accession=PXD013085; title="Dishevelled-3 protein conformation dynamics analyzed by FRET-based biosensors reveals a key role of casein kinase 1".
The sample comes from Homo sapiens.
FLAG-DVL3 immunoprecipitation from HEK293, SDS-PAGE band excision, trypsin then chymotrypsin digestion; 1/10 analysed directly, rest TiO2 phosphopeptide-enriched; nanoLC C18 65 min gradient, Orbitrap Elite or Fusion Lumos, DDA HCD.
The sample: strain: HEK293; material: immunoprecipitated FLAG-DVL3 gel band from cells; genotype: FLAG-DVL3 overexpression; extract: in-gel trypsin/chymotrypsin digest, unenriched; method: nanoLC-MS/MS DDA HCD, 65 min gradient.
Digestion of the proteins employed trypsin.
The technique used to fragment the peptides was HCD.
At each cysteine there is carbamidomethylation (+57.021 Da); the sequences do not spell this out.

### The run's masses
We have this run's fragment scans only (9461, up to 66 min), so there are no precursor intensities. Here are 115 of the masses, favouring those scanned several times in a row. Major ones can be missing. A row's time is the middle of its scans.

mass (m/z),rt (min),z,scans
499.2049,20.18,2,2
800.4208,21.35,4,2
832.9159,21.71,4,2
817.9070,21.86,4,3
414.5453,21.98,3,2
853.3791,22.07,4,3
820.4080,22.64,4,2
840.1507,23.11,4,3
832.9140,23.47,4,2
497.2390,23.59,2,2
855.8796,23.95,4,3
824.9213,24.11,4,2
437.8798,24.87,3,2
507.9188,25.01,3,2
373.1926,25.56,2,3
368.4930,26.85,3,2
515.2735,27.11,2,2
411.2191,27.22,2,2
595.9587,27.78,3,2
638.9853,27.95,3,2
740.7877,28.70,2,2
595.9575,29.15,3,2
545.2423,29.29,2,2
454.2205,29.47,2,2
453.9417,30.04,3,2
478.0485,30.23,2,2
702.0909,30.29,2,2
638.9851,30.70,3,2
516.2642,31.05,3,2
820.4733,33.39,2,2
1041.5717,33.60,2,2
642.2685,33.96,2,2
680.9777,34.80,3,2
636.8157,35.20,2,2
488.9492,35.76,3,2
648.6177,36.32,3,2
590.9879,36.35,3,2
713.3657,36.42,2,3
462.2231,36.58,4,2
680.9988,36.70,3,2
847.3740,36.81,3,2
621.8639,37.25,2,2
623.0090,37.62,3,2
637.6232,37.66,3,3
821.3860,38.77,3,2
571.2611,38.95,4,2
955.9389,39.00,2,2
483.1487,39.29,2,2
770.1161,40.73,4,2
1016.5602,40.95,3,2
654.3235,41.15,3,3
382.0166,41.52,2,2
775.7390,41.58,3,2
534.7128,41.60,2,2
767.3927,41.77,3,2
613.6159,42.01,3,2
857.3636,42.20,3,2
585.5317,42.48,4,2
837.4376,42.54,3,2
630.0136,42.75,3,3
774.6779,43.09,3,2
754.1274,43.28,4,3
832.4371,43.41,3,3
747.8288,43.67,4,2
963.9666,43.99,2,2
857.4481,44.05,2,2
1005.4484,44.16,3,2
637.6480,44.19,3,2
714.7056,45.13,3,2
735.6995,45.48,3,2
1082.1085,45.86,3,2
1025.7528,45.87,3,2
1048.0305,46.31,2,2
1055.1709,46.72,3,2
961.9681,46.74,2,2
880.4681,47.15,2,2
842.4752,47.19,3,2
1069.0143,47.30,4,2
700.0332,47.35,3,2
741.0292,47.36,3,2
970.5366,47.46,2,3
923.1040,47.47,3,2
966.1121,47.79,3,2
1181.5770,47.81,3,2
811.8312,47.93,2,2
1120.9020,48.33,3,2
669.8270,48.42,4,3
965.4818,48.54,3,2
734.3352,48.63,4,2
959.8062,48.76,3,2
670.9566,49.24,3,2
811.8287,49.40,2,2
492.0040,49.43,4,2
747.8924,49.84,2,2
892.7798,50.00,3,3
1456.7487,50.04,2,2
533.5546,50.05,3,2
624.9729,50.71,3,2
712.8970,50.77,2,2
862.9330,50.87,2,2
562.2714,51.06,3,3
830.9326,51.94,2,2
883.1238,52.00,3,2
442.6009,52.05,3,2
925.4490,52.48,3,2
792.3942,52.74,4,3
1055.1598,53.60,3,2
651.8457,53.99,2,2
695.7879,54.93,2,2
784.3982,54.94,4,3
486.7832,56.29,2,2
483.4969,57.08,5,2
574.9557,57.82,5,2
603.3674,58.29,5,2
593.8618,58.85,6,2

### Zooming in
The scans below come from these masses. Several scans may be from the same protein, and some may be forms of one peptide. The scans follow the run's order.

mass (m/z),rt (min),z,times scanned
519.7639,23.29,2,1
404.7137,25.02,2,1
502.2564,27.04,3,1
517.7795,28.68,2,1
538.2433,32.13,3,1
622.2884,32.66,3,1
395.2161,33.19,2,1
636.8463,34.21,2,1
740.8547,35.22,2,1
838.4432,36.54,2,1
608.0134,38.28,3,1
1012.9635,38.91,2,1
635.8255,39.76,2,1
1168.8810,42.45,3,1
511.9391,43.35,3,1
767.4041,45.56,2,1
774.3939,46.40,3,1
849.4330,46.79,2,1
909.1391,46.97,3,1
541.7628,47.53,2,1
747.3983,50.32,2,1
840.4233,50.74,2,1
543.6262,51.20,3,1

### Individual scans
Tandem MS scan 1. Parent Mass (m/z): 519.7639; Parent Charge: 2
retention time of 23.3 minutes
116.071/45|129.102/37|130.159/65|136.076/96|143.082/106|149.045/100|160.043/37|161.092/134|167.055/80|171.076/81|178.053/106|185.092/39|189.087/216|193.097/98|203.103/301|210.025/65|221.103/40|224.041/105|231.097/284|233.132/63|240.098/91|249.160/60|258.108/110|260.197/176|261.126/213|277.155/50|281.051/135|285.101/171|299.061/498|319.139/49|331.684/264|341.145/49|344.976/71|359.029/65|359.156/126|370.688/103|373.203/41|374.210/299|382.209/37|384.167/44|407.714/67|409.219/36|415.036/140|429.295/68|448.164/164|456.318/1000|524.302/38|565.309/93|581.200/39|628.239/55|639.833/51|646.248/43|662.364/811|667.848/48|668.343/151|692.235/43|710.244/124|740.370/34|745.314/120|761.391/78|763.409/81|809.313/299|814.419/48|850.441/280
Peptide: STSTPGVYAR, 0.99
Annotated peaks:
136.076	Y immonium
161.092	a2
171.076	b2-H2O
189.087	b2
258.108	b3-H2O
331.684	y6++
359.156	b4-H2O
373.203	y7-H2O++
382.209	y7++
409.219	y3
565.309	y5
662.364	y6
763.409	y7
850.441	y8

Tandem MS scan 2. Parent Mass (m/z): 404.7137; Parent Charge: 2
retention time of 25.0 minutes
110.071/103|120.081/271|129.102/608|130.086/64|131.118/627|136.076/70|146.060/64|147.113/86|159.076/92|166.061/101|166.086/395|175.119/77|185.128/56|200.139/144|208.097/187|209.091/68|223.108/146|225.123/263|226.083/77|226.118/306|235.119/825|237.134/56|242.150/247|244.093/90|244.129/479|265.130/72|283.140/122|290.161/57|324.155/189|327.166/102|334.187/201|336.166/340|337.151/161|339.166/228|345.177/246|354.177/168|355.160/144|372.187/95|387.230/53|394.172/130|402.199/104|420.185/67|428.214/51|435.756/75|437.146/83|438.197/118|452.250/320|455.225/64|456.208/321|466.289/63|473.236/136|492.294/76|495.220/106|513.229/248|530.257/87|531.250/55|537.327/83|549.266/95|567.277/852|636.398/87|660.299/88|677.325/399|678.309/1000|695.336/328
Peptide: LQDFASK, 0.40; QLDFASK, 0.10; LQMTSTK, 0.05
Annotated peaks under the best match:
120.081	F immonium
129.102	y1-H2O
130.086	y1-NH3
147.113	y1
225.123	b2-NH3
242.150	b2
339.166	b3-H2O
452.250	y4
549.266	y5-H2O
567.277	y5
677.325	y6-H2O
678.309	y6-NH3
695.336	y6

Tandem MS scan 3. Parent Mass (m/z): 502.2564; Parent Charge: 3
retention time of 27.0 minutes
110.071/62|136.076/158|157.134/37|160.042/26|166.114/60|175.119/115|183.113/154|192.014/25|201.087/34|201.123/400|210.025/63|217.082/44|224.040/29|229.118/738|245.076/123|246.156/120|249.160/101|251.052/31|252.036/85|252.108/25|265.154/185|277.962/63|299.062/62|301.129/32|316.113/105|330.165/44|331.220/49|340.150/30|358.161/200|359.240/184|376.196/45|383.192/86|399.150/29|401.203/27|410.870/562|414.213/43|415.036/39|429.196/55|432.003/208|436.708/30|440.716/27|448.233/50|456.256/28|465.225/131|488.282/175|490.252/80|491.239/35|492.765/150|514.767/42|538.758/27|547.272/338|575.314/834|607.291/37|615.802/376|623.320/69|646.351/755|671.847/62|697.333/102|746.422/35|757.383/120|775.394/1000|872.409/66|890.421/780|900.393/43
Peptide: EDHMRFISELAR picked at isotope +1, 0.90
Annotated peaks:
110.071	H immonium
175.119	y1
217.082	a2
245.076	b2
246.156	y2
359.240	y3
488.282	y4
575.314	y5

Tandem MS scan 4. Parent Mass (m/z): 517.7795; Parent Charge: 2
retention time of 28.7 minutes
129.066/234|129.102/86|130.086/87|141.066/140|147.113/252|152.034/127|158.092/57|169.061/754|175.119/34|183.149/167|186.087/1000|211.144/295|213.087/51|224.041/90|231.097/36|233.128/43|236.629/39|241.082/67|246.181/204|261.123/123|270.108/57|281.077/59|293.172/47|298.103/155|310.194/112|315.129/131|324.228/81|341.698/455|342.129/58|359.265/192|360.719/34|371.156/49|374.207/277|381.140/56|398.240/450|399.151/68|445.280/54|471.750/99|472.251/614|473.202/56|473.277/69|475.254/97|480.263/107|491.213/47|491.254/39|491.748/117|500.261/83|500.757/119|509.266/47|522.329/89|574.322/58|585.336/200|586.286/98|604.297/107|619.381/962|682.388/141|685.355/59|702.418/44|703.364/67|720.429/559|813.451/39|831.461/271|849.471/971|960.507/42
Peptide: GQETPYLVK, 0.99
Annotated peaks:
129.102	y1-H2O
130.086	y1-NH3
147.113	y1
158.092	a2
169.061	b2-NH3
186.087	b2
213.087	ET-H2O internal
231.097	ET internal
233.128	PY-CO internal
246.181	y2
261.123	PY internal
298.103	b3-NH3
310.194	y5++
315.129	b3
359.265	y3
360.719	y6++
374.207	PYL internal
399.151	b4-NH3
473.277	PYLV internal
475.254	TPYL internal
480.263	y8-H2O++
491.213	ETPY internal
509.266	precursor-NH3++
522.329	y4
619.381	y5
702.418	y6-H2O
720.429	y6
831.461	y7-H2O
849.471	y7
960.507	y8-NH3

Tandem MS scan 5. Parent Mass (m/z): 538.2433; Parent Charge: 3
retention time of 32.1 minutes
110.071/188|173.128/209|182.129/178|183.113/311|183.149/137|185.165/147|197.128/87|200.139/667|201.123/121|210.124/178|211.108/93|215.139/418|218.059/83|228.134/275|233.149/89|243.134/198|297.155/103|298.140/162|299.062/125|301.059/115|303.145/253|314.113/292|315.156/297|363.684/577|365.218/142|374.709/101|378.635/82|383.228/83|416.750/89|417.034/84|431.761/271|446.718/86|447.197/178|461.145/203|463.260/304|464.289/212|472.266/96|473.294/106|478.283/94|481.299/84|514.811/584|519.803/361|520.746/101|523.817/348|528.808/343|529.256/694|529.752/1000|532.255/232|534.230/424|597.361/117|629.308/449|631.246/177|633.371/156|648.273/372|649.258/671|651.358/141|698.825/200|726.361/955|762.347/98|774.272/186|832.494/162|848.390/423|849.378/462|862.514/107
Peptide: CADNPSELPPPMER, 0.80
Annotated peaks:
315.156	y5++
363.684	y6++
461.145	b4
532.255	y4
629.308	y5
726.361	y6
774.272	b7

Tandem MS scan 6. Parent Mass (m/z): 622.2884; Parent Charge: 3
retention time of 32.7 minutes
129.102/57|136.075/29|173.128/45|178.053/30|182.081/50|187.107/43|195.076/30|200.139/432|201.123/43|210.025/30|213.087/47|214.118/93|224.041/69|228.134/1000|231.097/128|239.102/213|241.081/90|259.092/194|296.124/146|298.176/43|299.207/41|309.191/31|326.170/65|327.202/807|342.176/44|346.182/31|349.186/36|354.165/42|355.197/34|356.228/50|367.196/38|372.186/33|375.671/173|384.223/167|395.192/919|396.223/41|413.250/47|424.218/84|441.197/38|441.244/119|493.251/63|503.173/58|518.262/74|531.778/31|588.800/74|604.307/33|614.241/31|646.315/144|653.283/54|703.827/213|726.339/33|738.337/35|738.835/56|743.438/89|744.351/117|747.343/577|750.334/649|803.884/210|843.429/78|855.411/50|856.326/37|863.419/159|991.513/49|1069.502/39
Peptide: EEISDDNAKLPCFNGR, 0.99
Annotated peaks:
231.097	a2
241.081	b2-H2O
259.092	b2
346.182	y3
354.165	b3-H2O
375.671	y6++
441.197	b4-H2O
493.251	y4
531.778	y9++
588.800	y10++
646.315	y11++
653.283	y5
703.827	y12++
738.337	y13-H2O++
738.835	y13-NH3++
747.343	y13++
750.334	y6
803.884	y14++
856.326	b8-H2O
863.419	y7
991.513	y8

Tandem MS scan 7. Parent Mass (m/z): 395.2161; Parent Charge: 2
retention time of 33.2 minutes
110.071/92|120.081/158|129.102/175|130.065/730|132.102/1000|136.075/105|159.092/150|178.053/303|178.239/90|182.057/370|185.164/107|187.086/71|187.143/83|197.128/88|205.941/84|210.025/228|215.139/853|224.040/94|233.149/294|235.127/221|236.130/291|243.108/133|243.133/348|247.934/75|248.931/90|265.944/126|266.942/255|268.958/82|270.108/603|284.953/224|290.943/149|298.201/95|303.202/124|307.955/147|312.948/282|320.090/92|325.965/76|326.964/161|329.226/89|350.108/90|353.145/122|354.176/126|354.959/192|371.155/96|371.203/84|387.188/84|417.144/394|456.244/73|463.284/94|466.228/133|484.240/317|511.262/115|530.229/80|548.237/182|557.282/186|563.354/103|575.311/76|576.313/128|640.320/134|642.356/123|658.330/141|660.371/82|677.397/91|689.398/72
Peptide: KNGAWTL, 0.85
Annotated peaks:
132.102	y1
159.092	W immonium
215.139	y2-H2O
233.149	y2
243.108	NGA internal
354.176	b4-NH3
371.203	b4
557.282	b5
640.320	b6-H2O
658.330	b6

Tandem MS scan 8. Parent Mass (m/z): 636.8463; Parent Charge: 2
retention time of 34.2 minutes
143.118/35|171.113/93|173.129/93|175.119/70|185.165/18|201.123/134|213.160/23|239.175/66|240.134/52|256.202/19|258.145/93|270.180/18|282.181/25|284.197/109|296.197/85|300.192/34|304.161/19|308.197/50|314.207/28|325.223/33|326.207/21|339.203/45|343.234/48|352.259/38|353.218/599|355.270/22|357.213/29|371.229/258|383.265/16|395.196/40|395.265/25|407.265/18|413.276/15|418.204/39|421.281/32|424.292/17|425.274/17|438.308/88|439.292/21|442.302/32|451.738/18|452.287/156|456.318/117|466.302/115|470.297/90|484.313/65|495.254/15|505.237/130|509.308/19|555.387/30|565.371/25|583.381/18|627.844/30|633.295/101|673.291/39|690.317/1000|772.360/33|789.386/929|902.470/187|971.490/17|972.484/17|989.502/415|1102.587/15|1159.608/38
Peptide: LGISIVGQSNER, 0.99
Annotated peaks:
143.118	a2
171.113	b2
173.129	IS-CO internal
175.119	y1
185.165	IV-CO internal
201.123	IS internal
213.160	IV internal
240.134	GIS-H2O internal
256.202	a3
258.145	GIS internal
270.180	IVG internal
282.181	SIV-H2O internal
284.197	b3
296.197	ISI-H2O internal
300.192	SIV internal
304.161	y2
314.207	ISI internal
343.234	a4
353.218	b4-H2O
357.213	SIVG internal
371.229	b4
395.196	y7++
413.276	ISIV internal
418.204	y3
451.738	y8++
456.318	a5
466.302	b5-H2O
484.313	b5
495.254	y9++
505.237	y4
555.387	a6
565.371	b6-H2O
583.381	b6
627.844	precursor-H2O++
633.295	y5
673.291	y6-NH3
690.317	y6
772.360	y7-NH3
789.386	y7
902.470	y8
971.490	y9-H2O
972.484	y9-NH3
989.502	y9
1102.587	y10
1159.608	y11

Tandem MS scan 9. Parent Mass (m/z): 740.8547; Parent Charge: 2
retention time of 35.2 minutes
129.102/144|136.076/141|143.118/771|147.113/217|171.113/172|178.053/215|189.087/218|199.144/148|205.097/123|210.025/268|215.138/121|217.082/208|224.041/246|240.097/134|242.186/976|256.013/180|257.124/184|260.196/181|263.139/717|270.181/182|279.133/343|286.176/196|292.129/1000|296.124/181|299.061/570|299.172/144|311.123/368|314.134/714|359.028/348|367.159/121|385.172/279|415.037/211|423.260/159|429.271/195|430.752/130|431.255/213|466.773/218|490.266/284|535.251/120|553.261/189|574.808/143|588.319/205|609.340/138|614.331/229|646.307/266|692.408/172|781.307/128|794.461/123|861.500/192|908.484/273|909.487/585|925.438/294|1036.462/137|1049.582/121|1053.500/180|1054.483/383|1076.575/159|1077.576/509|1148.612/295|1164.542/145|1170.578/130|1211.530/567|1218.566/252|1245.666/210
Peptide: GLQQQ[+0.9840]NSDWYLK, 0.60; GLQQ[+0.9840]QNSDWYLK, 0.25
Annotated peaks under the best match:
129.102	y1-H2O
136.076	Y immonium
143.118	a2
147.113	y1
171.113	b2
242.186	y2-H2O
260.196	y2
299.172	b3
423.260	y3
609.340	y4
925.438	y7
1054.483	y8
1164.542	y9-H2O

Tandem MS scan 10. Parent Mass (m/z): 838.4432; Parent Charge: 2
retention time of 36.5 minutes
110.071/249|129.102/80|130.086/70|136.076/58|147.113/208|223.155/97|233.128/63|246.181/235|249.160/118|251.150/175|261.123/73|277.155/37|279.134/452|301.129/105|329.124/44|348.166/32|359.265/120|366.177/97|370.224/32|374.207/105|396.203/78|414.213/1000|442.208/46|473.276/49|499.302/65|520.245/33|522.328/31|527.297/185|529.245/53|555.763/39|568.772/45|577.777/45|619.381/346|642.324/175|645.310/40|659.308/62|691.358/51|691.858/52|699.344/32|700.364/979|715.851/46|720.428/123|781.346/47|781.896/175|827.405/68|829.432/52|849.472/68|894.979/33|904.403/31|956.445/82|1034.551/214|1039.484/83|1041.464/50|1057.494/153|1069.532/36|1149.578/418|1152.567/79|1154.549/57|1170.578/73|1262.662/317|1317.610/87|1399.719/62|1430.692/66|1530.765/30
Against scan 4, the neutral mass is about 641.33 Da heavier. Shared peaks include scan 4's y1, y2, y3, y4, y5, y6 and y7. Moved by the same mass: scan 4's b2 to 827.405 (b7 here), b3 to 956.445 (b8 here).
Peptide: IYHLDGQETPYLVK, 0.90
Annotated peaks:
110.071	H immonium
129.102	y1-H2O
130.086	y1-NH3
136.076	Y immonium
147.113	y1
223.155	HL-CO internal
233.128	PY-CO internal
246.181	y2
249.160	a2
251.150	HL internal
261.123	PY internal
277.155	b2
301.129	YH internal
359.265	y3
366.177	HLD internal
374.207	PYL internal
396.203	b3-H2O
414.213	b3
473.276	PYLV internal
499.302	a4
520.245	b9-H2O++
522.328	y4
527.297	b4
529.245	b9++
568.772	b10-H2O++
577.777	b10++
619.381	y5
642.324	b5
659.308	b11++
691.358	y12-H2O++
691.858	y12-H2O++ isotope
699.344	b6
700.364	y12++
715.851	b12++
720.428	y6
781.896	y13++
827.405	b7
829.432	precursor-H2O++
849.472	y7
956.445	b8
1034.551	y9
1039.484	b9-H2O
1057.494	b9
1149.578	y10
1154.549	b10
1262.662	y11
1317.610	b11
1399.719	y12
1430.692	b12

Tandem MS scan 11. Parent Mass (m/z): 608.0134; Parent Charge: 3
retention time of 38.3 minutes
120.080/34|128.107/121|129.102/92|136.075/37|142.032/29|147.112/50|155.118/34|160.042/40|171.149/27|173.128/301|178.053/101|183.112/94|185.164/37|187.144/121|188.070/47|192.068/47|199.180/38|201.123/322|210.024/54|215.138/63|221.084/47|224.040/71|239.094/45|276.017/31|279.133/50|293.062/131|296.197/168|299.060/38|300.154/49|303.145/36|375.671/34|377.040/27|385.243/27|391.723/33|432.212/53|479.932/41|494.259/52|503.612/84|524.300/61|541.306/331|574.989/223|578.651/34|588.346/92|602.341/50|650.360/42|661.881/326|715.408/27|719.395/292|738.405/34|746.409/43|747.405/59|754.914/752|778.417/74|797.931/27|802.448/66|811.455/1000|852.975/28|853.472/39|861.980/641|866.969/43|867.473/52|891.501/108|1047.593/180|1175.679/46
Peptide: VTLADFKGVLQRPSYK, 0.99
Annotated peaks:
120.080	F immonium
129.102	y1-H2O
136.075	Y immonium
147.112	y1
173.128	a2
183.112	b2-H2O
187.144	TL-CO internal
201.123	b2
215.138	TL internal
296.197	b3-H2O
300.154	LAD internal
385.243	b4
494.259	y4
503.612	y13+++
524.300	y9++
541.306	y14+++
574.989	y15+++
588.346	y10++
602.341	precursor-NH3+++
650.360	y5
661.881	y11++
719.395	y12++
754.914	y13++
778.417	y6
802.448	y14-H2O++
811.455	y14++
852.975	y15-H2O++
853.472	y15-NH3++
861.980	y15++
891.501	y7
1047.593	y9
1175.679	y10

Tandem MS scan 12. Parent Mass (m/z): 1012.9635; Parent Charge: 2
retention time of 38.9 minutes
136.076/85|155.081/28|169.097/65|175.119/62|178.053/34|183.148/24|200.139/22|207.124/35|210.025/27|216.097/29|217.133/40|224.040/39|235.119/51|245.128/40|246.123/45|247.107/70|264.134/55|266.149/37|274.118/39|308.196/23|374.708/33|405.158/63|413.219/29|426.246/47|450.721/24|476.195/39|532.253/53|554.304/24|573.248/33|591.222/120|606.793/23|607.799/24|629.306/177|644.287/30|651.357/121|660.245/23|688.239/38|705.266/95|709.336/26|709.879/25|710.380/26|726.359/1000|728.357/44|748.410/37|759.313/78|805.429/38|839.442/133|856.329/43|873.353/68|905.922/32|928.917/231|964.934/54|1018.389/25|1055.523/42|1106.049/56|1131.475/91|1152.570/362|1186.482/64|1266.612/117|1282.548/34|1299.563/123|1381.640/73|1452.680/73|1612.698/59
Peptide: PAPFCADNPSELPPPMER, 0.99
Annotated peaks:
169.097	b2
175.119	y1
217.133	PF-CO internal
245.128	PF internal
266.149	b3
308.196	LPP internal
405.158	PFC internal
413.219	b4
476.195	APFC internal
532.253	y4
573.248	b5
591.222	PFCAD internal
629.306	y5
644.287	b6
705.266	PFCADN internal
709.336	y6-NH3
726.359	y6
759.313	b7
839.442	y7
856.329	b8-NH3
873.353	b8
928.917	y16++
1055.523	y9
1152.570	y10
1186.482	b11
1266.612	y11
1282.548	b12-NH3
1299.563	b12
1381.640	y12
1452.680	y13
1612.698	y14

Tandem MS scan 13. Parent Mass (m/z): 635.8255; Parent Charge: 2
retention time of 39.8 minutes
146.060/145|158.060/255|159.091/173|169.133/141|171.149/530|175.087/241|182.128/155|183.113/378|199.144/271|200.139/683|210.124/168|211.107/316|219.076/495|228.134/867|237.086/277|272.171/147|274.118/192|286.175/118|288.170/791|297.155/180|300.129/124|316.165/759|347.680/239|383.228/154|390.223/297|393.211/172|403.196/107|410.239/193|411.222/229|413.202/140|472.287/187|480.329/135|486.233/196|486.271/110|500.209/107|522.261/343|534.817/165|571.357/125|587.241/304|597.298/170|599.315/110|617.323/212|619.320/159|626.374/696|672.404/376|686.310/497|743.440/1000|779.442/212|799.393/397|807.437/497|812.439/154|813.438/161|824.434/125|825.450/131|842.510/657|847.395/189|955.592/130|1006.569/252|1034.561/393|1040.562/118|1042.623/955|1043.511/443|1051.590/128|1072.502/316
Peptide: VVSWLVSAEGSH, 0.90
Annotated peaks:
159.091	W immonium
171.149	a2
199.144	b2
286.175	b3
300.129	y3
500.209	y5
587.241	y6
686.310	y7
799.393	y8
1072.502	y10

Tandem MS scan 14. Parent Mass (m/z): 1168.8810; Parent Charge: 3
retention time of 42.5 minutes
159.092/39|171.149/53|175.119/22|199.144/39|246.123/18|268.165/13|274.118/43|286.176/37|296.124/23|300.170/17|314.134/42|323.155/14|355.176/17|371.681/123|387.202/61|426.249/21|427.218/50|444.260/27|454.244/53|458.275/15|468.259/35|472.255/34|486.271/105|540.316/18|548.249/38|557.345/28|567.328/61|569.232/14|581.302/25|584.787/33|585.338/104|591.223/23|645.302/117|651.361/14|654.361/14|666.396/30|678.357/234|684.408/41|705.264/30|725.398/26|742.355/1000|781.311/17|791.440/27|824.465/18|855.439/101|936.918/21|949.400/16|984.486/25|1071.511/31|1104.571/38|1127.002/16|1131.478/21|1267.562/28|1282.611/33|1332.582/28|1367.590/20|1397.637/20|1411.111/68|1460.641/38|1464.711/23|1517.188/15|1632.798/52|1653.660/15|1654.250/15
Peptide: VVSWLVSAEGSHPDPAPFCADNPSELPPPM[+15.9949]ER, 0.99
Annotated peaks:
159.092	W immonium
171.149	a2
175.119	y1
199.144	b2
246.123	SW-CO internal
268.165	b3-H2O
274.118	SW internal
286.176	b3
296.124	PSE-H2O internal
300.170	WL internal
314.134	PSE internal
323.155	y5++
371.681	y6++
387.202	SWL internal
427.218	PSEL internal
444.260	a4
454.244	b4-H2O
472.255	b4
486.271	VSWL internal
548.249	y4
557.345	a5
567.328	b5-H2O
581.302	y5-CH4SO
584.787	y10++
585.338	b5
591.223	PFCAD internal
645.302	y5
666.396	b6-H2O
678.357	y6-CH4SO
684.408	b6
705.264	PFCADN internal
742.355	y6
791.440	y7-CH4SO
824.465	b8-H2O
855.439	y7
936.918	y16++
984.486	y8
1071.511	y9
1104.571	y10-CH4SO
1127.002	y20++
1267.562	y23++
1282.611	y11
1367.590	y25++
1397.637	y12
1411.111	y26++
1460.641	y27++
1464.711	b14
1517.188	y28++
1632.798	b16

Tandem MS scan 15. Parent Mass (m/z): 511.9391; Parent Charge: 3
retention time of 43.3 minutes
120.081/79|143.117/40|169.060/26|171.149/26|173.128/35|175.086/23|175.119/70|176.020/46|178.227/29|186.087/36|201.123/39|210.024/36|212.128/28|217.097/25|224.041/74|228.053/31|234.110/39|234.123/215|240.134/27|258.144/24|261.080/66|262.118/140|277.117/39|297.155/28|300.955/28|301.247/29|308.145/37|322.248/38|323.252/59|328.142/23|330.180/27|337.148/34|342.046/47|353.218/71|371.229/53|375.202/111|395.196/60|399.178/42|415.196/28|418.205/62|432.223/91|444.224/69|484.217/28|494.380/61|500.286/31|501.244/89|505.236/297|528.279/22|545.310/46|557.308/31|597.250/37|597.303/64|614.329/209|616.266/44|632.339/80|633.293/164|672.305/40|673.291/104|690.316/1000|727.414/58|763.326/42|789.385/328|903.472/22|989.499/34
Compared with scan 8, this peptide measures about 261.12 Da heavier. Shared peaks include scan 8's y1, y3, y4, y5, y6, y7, y7++ and y9. Shifted by that mass: scan 8's b2 to 432.223 (b4 here), b3 to 545.310 (b5 here), b4 to 632.339 (b6 here).
Peptide: NFLGISIVGQSNER, 0.99
Annotated peaks:
120.081	F immonium
173.128	IS-CO internal
175.119	y1
186.087	GQ internal
201.123	IS internal
234.123	a2
240.134	GIS-H2O internal
258.144	GIS internal
262.118	b2
308.145	y5-H2O++
337.148	y6-NH3++
371.229	LGIS internal
375.202	b3
395.196	y7++
415.196	b4-NH3
418.205	y3
432.223	b4
505.236	y4
528.279	b5-NH3
545.310	b5
614.329	b6-H2O
616.266	y5-NH3
632.339	b6
633.293	y5
672.305	y6-H2O
673.291	y6-NH3
690.316	y6
727.414	b7-H2O
789.385	y7
989.499	y9

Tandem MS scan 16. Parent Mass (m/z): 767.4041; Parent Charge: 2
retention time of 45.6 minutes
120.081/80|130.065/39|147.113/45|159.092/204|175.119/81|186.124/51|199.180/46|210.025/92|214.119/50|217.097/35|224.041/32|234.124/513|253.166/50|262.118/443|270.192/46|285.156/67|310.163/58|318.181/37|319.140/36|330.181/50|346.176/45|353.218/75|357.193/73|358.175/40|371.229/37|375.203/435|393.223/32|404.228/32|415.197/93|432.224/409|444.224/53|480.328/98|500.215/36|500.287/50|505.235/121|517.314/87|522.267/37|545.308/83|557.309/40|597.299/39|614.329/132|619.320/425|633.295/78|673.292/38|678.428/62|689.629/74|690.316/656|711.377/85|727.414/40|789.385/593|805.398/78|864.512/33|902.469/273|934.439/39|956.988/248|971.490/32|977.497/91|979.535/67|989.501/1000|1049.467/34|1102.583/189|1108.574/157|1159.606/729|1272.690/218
The same neutral mass as scan 15, at another charge, but 2 min later. Shared peaks include that scan's b4, b5, y1, y4, y5, y6, y7 and y9.
Peptide: NFLGISIVGQSNER, 0.99
Annotated peaks:
120.081	F immonium
175.119	y1
234.124	a2
262.118	b2
285.156	VGQ internal
318.181	FLG internal
357.193	b3-H2O
358.175	b3-NH3
371.229	LGIS internal
375.203	b3
404.228	a4
415.197	b4-NH3
432.224	b4
505.235	y4
517.314	a5
545.308	b5
614.329	b6-H2O
633.295	y5
673.292	y6-NH3
690.316	y6
727.414	b7-H2O
789.385	y7
902.469	y8
971.490	y9-H2O
989.501	y9
1102.583	y10
1159.606	y11
1272.690	y12

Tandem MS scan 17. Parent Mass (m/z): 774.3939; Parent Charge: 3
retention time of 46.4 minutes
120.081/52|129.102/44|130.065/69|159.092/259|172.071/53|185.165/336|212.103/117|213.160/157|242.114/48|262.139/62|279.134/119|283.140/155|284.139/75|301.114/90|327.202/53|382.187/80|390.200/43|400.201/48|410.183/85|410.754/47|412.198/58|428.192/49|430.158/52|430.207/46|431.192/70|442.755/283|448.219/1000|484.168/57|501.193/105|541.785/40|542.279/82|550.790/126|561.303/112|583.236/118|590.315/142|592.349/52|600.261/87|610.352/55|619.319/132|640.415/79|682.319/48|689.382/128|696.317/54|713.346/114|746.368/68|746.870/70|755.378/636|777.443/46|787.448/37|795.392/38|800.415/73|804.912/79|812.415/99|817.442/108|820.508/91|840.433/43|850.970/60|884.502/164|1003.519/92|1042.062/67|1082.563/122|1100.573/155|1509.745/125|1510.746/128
Peptide: IVNGEEAVPGS[-18.0106]WPWQVSLQDK, 0.85
Annotated peaks:
129.102	y1-H2O
159.092	W immonium
172.071	NG internal
185.165	a2
213.160	b2
262.139	y2
284.139	WP internal
301.114	NGE internal
327.202	b3
390.200	y3
410.183	PGS[-18.0106]W internal
412.198	PWQ internal
430.158	NGEE internal
541.785	y9-H2O++
542.279	y9-NH3++
550.790	y9++
590.315	y5
689.382	y6
696.317	b7-NH3
713.346	b7
746.368	y13-H2O++
746.870	y13-NH3++
755.378	y13++
795.392	b8-NH3
800.415	y7-NH3
804.912	y14++
812.415	b8
817.442	y7
840.433	y15++
1003.519	y8
1082.563	y9-H2O
1100.573	y9
1509.745	y13
1510.746	y13 isotope

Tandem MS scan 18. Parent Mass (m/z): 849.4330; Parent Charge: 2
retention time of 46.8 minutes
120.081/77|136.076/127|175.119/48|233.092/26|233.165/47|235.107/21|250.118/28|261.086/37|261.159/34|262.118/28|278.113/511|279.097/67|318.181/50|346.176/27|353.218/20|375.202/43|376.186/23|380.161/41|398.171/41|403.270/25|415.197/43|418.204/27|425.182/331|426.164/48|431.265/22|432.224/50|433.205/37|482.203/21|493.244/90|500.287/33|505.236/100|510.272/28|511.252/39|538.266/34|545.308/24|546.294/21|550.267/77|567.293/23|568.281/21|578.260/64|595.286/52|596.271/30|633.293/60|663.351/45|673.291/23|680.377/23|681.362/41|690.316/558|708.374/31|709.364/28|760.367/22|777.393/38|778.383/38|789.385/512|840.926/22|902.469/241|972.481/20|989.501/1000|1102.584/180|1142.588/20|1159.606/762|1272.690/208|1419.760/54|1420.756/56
Peptide: YNFLGISIVGQSNER picked at isotope +1, 0.90
Annotated peaks:
120.081	F immonium
136.076	Y immonium
175.119	y1
233.165	FL-CO internal
250.118	a2
261.086	b2-NH3
261.159	FL internal
262.118	NF internal
278.113	b2
318.181	FLG internal
375.202	NFL internal
418.204	y3
425.182	b3
431.265	FLGI internal
432.224	NFLG internal
505.236	y4
510.272	a4
538.266	b4
567.293	a5
578.260	b5-NH3
595.286	b5
633.293	y5
673.291	y6-NH3
680.377	a6
690.316	y6
708.374	b6
777.393	b7-H2O
778.383	b7-NH3
789.385	y7
902.469	y8
972.481	y9-NH3
989.501	y9
1102.584	y10
1142.588	y11-NH3
1159.606	y11
1272.690	y12
1419.760	y13
1420.756	y13 isotope

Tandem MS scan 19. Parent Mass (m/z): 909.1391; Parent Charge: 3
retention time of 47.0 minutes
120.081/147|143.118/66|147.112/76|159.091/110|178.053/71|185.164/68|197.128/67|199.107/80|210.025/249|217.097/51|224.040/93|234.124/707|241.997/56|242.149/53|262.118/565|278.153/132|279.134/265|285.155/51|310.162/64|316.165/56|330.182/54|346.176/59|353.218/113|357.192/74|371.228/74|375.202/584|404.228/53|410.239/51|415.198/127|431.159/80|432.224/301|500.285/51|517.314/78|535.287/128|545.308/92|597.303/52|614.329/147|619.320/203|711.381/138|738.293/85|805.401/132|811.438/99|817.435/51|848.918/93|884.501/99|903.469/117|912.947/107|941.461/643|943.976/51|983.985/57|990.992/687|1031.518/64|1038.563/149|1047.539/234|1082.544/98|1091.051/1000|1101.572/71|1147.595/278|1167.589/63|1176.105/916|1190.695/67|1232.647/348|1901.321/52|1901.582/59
Relative to scan 15, the neutral mass is about 1191.60 Da heavier. The peaks in common include scan 15's b2, b3, b4 and b5. Shifted by that mass, divided by the ion's charge: that scan's y7++ to 990.992 (y19++ here).
Peptide: NFLGISIVGQSNERGDGGIYIGSIMK, 0.99
Annotated peaks:
120.081	F immonium
147.112	y1
234.124	a2
262.118	b2
278.153	y2
285.155	VGQ internal
357.192	b3-H2O
371.228	LGIS internal
375.202	b3
404.228	a4
415.198	b4-NH3
432.224	b4
517.314	a5
535.287	y5
545.308	b5
614.329	b6-H2O
805.401	y15++
811.438	y7
848.918	y16++
903.469	precursor-NH3+++
912.947	y17++
941.461	y18++
990.992	y19++
1038.563	y10
1047.539	y20++
1082.544	y21-NH3++
1091.051	y21++
1147.595	y22++
1167.589	y23-NH3++
1176.105	y23++
1232.647	y24++

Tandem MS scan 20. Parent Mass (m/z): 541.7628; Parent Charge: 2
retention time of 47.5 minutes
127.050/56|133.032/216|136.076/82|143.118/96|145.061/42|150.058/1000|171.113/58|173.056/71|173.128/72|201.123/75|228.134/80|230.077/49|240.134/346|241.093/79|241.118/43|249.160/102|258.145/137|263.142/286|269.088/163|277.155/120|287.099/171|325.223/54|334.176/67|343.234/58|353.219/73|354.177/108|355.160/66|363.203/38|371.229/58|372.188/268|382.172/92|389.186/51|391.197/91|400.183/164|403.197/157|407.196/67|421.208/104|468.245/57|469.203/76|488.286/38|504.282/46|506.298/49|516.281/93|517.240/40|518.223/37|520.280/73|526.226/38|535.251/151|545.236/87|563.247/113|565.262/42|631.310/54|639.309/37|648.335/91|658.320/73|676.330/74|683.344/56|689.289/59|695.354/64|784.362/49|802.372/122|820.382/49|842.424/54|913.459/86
Peptide: GDGGIYIGSIM, 0.99
Annotated peaks:
136.076	Y immonium
143.118	GI-CO internal
145.061	a2
150.058	y1
171.113	GI internal
173.056	b2
173.128	SI-CO internal
201.123	SI internal
228.134	GGI internal
230.077	b3
240.134	IGS-H2O internal
249.160	IY-CO internal
258.145	IGS internal
263.142	y2
269.088	b4-H2O
277.155	IY internal
287.099	b4
334.176	GIY internal
371.229	IGSI internal
372.188	a5
382.172	b5-H2O
389.186	y4-H2O
391.197	GGIY internal
400.183	b5
407.196	y4
421.208	YIGS internal
520.280	y5
535.251	a6
545.236	b6-H2O
563.247	b6
648.335	a7
658.320	b7-H2O
676.330	b7
683.344	y6
802.372	b9-H2O
820.382	b9

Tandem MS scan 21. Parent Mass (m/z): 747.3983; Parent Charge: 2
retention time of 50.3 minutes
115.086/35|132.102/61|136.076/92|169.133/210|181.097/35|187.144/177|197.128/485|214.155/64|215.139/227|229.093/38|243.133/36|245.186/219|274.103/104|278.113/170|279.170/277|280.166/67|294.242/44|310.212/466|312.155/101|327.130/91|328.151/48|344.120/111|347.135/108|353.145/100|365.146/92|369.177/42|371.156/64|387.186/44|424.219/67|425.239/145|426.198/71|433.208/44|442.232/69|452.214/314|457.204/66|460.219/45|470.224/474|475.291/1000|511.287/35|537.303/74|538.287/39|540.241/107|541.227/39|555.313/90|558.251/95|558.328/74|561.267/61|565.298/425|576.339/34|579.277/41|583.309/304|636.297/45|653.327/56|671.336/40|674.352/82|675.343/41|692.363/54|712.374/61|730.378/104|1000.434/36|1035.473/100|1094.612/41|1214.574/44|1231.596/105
Peptide: YNSLTINNDITLL, 0.99
Annotated peaks:
132.102	y1
136.076	Y immonium
245.186	y2
278.113	b2
347.135	b3-H2O
365.146	b3
460.219	b4-H2O
561.267	b5-H2O
579.277	b5
674.352	b6-H2O
692.363	b6
1035.473	b9
1231.596	b11-H2O

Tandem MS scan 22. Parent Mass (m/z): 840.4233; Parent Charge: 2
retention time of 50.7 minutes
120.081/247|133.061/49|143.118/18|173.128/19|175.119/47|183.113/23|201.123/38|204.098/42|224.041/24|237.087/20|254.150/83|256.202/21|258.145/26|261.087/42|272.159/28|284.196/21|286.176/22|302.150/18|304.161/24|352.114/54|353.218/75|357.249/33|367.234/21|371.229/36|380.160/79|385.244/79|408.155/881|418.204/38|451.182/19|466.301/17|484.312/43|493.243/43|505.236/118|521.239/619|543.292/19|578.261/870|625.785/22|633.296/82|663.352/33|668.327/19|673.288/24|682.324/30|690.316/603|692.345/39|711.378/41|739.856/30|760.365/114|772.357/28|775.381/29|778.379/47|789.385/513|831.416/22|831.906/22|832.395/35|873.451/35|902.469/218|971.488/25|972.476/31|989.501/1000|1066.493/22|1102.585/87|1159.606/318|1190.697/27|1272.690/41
Compared with scan 15, the neutral mass is about 146.04 Da heavier. Shared peaks include scan 15's y1, y3, y4, y5, y6, y7 and y9. Shifted by that mass: scan 15's b2 to 408.155 (b3 here), b3 to 521.239 (b4 here), b4 to 578.261 (b5 here), b6 to 778.379 (b7 here).
Peptide: YN[-17.0265]FLGISIVGQSNER, 0.70
Annotated peaks:
120.081	F immonium
173.128	IS-CO internal
175.119	y1
183.113	IS-H2O internal
201.123	IS internal
258.145	GIS internal
261.087	b2
284.196	LGI internal
304.161	y2
371.229	LGIS internal
380.160	a3
408.155	b3
418.204	y3
493.243	a4
505.236	y4
521.239	b4
578.261	b5
633.296	y5
673.288	y6-NH3
690.316	y6
760.365	b7-H2O
772.357	y7-NH3
778.379	b7
789.385	y7
831.416	precursor-H2O++
831.906	precursor-NH3++
873.451	b8-H2O
902.469	y8
971.488	y9-H2O
972.476	y9-NH3
989.501	y9
1102.585	y10
1159.606	y11
1272.690	y12

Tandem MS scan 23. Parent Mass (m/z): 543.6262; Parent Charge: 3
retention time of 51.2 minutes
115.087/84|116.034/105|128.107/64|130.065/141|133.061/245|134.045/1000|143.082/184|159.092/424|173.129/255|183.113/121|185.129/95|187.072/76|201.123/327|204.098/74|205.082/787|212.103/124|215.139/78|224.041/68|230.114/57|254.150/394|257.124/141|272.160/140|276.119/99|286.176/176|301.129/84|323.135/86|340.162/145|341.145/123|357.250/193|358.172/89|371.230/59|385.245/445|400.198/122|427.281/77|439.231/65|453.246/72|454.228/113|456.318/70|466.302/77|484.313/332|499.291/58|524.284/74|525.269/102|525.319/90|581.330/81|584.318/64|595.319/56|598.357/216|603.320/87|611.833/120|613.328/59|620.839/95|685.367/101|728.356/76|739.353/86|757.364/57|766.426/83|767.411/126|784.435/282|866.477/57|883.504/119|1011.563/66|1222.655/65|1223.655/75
Peptide: VTALVNWVQQTLAAN[+0.9840], 0.95
Annotated peaks:
115.087	AA-CO internal
116.034	y1-H2O
134.045	y1
143.082	AA internal
159.092	W immonium
173.129	a2
183.113	b2-H2O
185.129	AL internal
187.072	y2-H2O
201.123	b2
205.082	y2
212.103	QT-H2O internal
215.139	TL internal
230.114	QT internal
254.150	b3-H2O
257.124	QQ internal
272.160	b3
276.119	y3
286.176	TAL internal
301.129	NW internal
340.162	QQT-H2O internal
357.250	a4
358.172	QQT internal
385.245	b4
400.198	VNW internal
456.318	a5
466.302	b5-H2O
484.313	b5
581.330	b6-NH3
598.357	b6
728.356	y7-H2O
766.426	b7-H2O
767.411	b7-NH3
784.435	b7
866.477	b8-NH3
883.504	b8
1011.563	b9
1222.655	b11-H2O
1223.655	b11-H2O isotope

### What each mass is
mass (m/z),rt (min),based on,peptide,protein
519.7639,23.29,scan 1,STSTPGVYAR,"Chymotrypsinogen A (P00766) of Bos taurus, a contaminant"
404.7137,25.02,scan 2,LQDFASK (only a guess),-
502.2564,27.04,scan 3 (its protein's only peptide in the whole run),EDHMRFISELAR picked at isotope +1,CYFIP1 (rests on one peptide)
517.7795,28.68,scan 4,GQETPYLVK,DVL3
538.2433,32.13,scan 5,CADNPSELPPPMER (uncertain),"DVL3, if the peptide is right"
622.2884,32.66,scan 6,EEISDDNAKLPCFNGR,DVL3
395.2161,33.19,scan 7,KNGAWTL,"Chymotrypsinogen A (P00766) of Bos taurus, a contaminant"
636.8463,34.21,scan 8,LGISIVGQSNER,DVL3 (or a close relative)
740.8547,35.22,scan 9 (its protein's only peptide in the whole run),GLQQQ[+0.9840]NSDWYLK (site uncertain),IQGAP1 (rests on one peptide)
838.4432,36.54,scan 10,IYHLDGQETPYLVK,DVL3
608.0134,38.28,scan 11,VTLADFKGVLQRPSYK,DVL3
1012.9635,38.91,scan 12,PAPFCADNPSELPPPMER,DVL3
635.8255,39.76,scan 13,VVSWLVSAEGSH,DVL3
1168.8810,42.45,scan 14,VVSWLVSAEGSHPDPAPFCADNPSELPPPM[+15.9949]ER,DVL3
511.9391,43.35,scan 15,NFLGISIVGQSNER,DVL3 (or a close relative)
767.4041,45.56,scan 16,NFLGISIVGQSNER,DVL3 (or a close relative)
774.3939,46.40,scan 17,IVNGEEAVPGS[-18.0106]WPWQVSLQDK,"Chymotrypsinogen A (P00766) of Bos taurus, a contaminant"
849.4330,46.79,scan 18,YNFLGISIVGQSNER picked at isotope +1,DVL3 (or a close relative)
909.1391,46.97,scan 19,NFLGISIVGQSNERGDGGIYIGSIMK,DVL3 (or a close relative)
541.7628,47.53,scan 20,GDGGIYIGSIM,DVL3 (or a close relative)
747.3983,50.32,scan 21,YNSLTINNDITLL,"Chymotrypsinogen A (P00766) of Bos taurus, a contaminant"
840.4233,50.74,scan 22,YN[-17.0265]FLGISIVGQSNER (uncertain),"DVL3 (or a close relative), if the peptide is right"
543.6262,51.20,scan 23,VTALVNWVQQTLAAN[+0.9840],"Chymotrypsinogen A (P00766) of Bos taurus, a contaminant"

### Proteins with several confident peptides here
- Scans 1, 7, 17, 21 and 23: 5 peptides of Chymotrypsinogen A (P00766, Bos taurus), a common contaminant. These scans cover residues 16-36, 94-106, 203-209 and 221-245 of its 245 residues.
- Scans 4, 6, 8, 10, 11, 12, 13, 14, 15, 16, 18, 19 and 20: 12 peptides of Segment polarity protein dishevelled homolog DVL-3 (DVL3, Q92997). These scans cover residues 7-20, 28-43, 58-105 and 257-283 of its 716 residues. 5 of the peptides could also come from a close relative. Scans 5 and 22 may belong here too.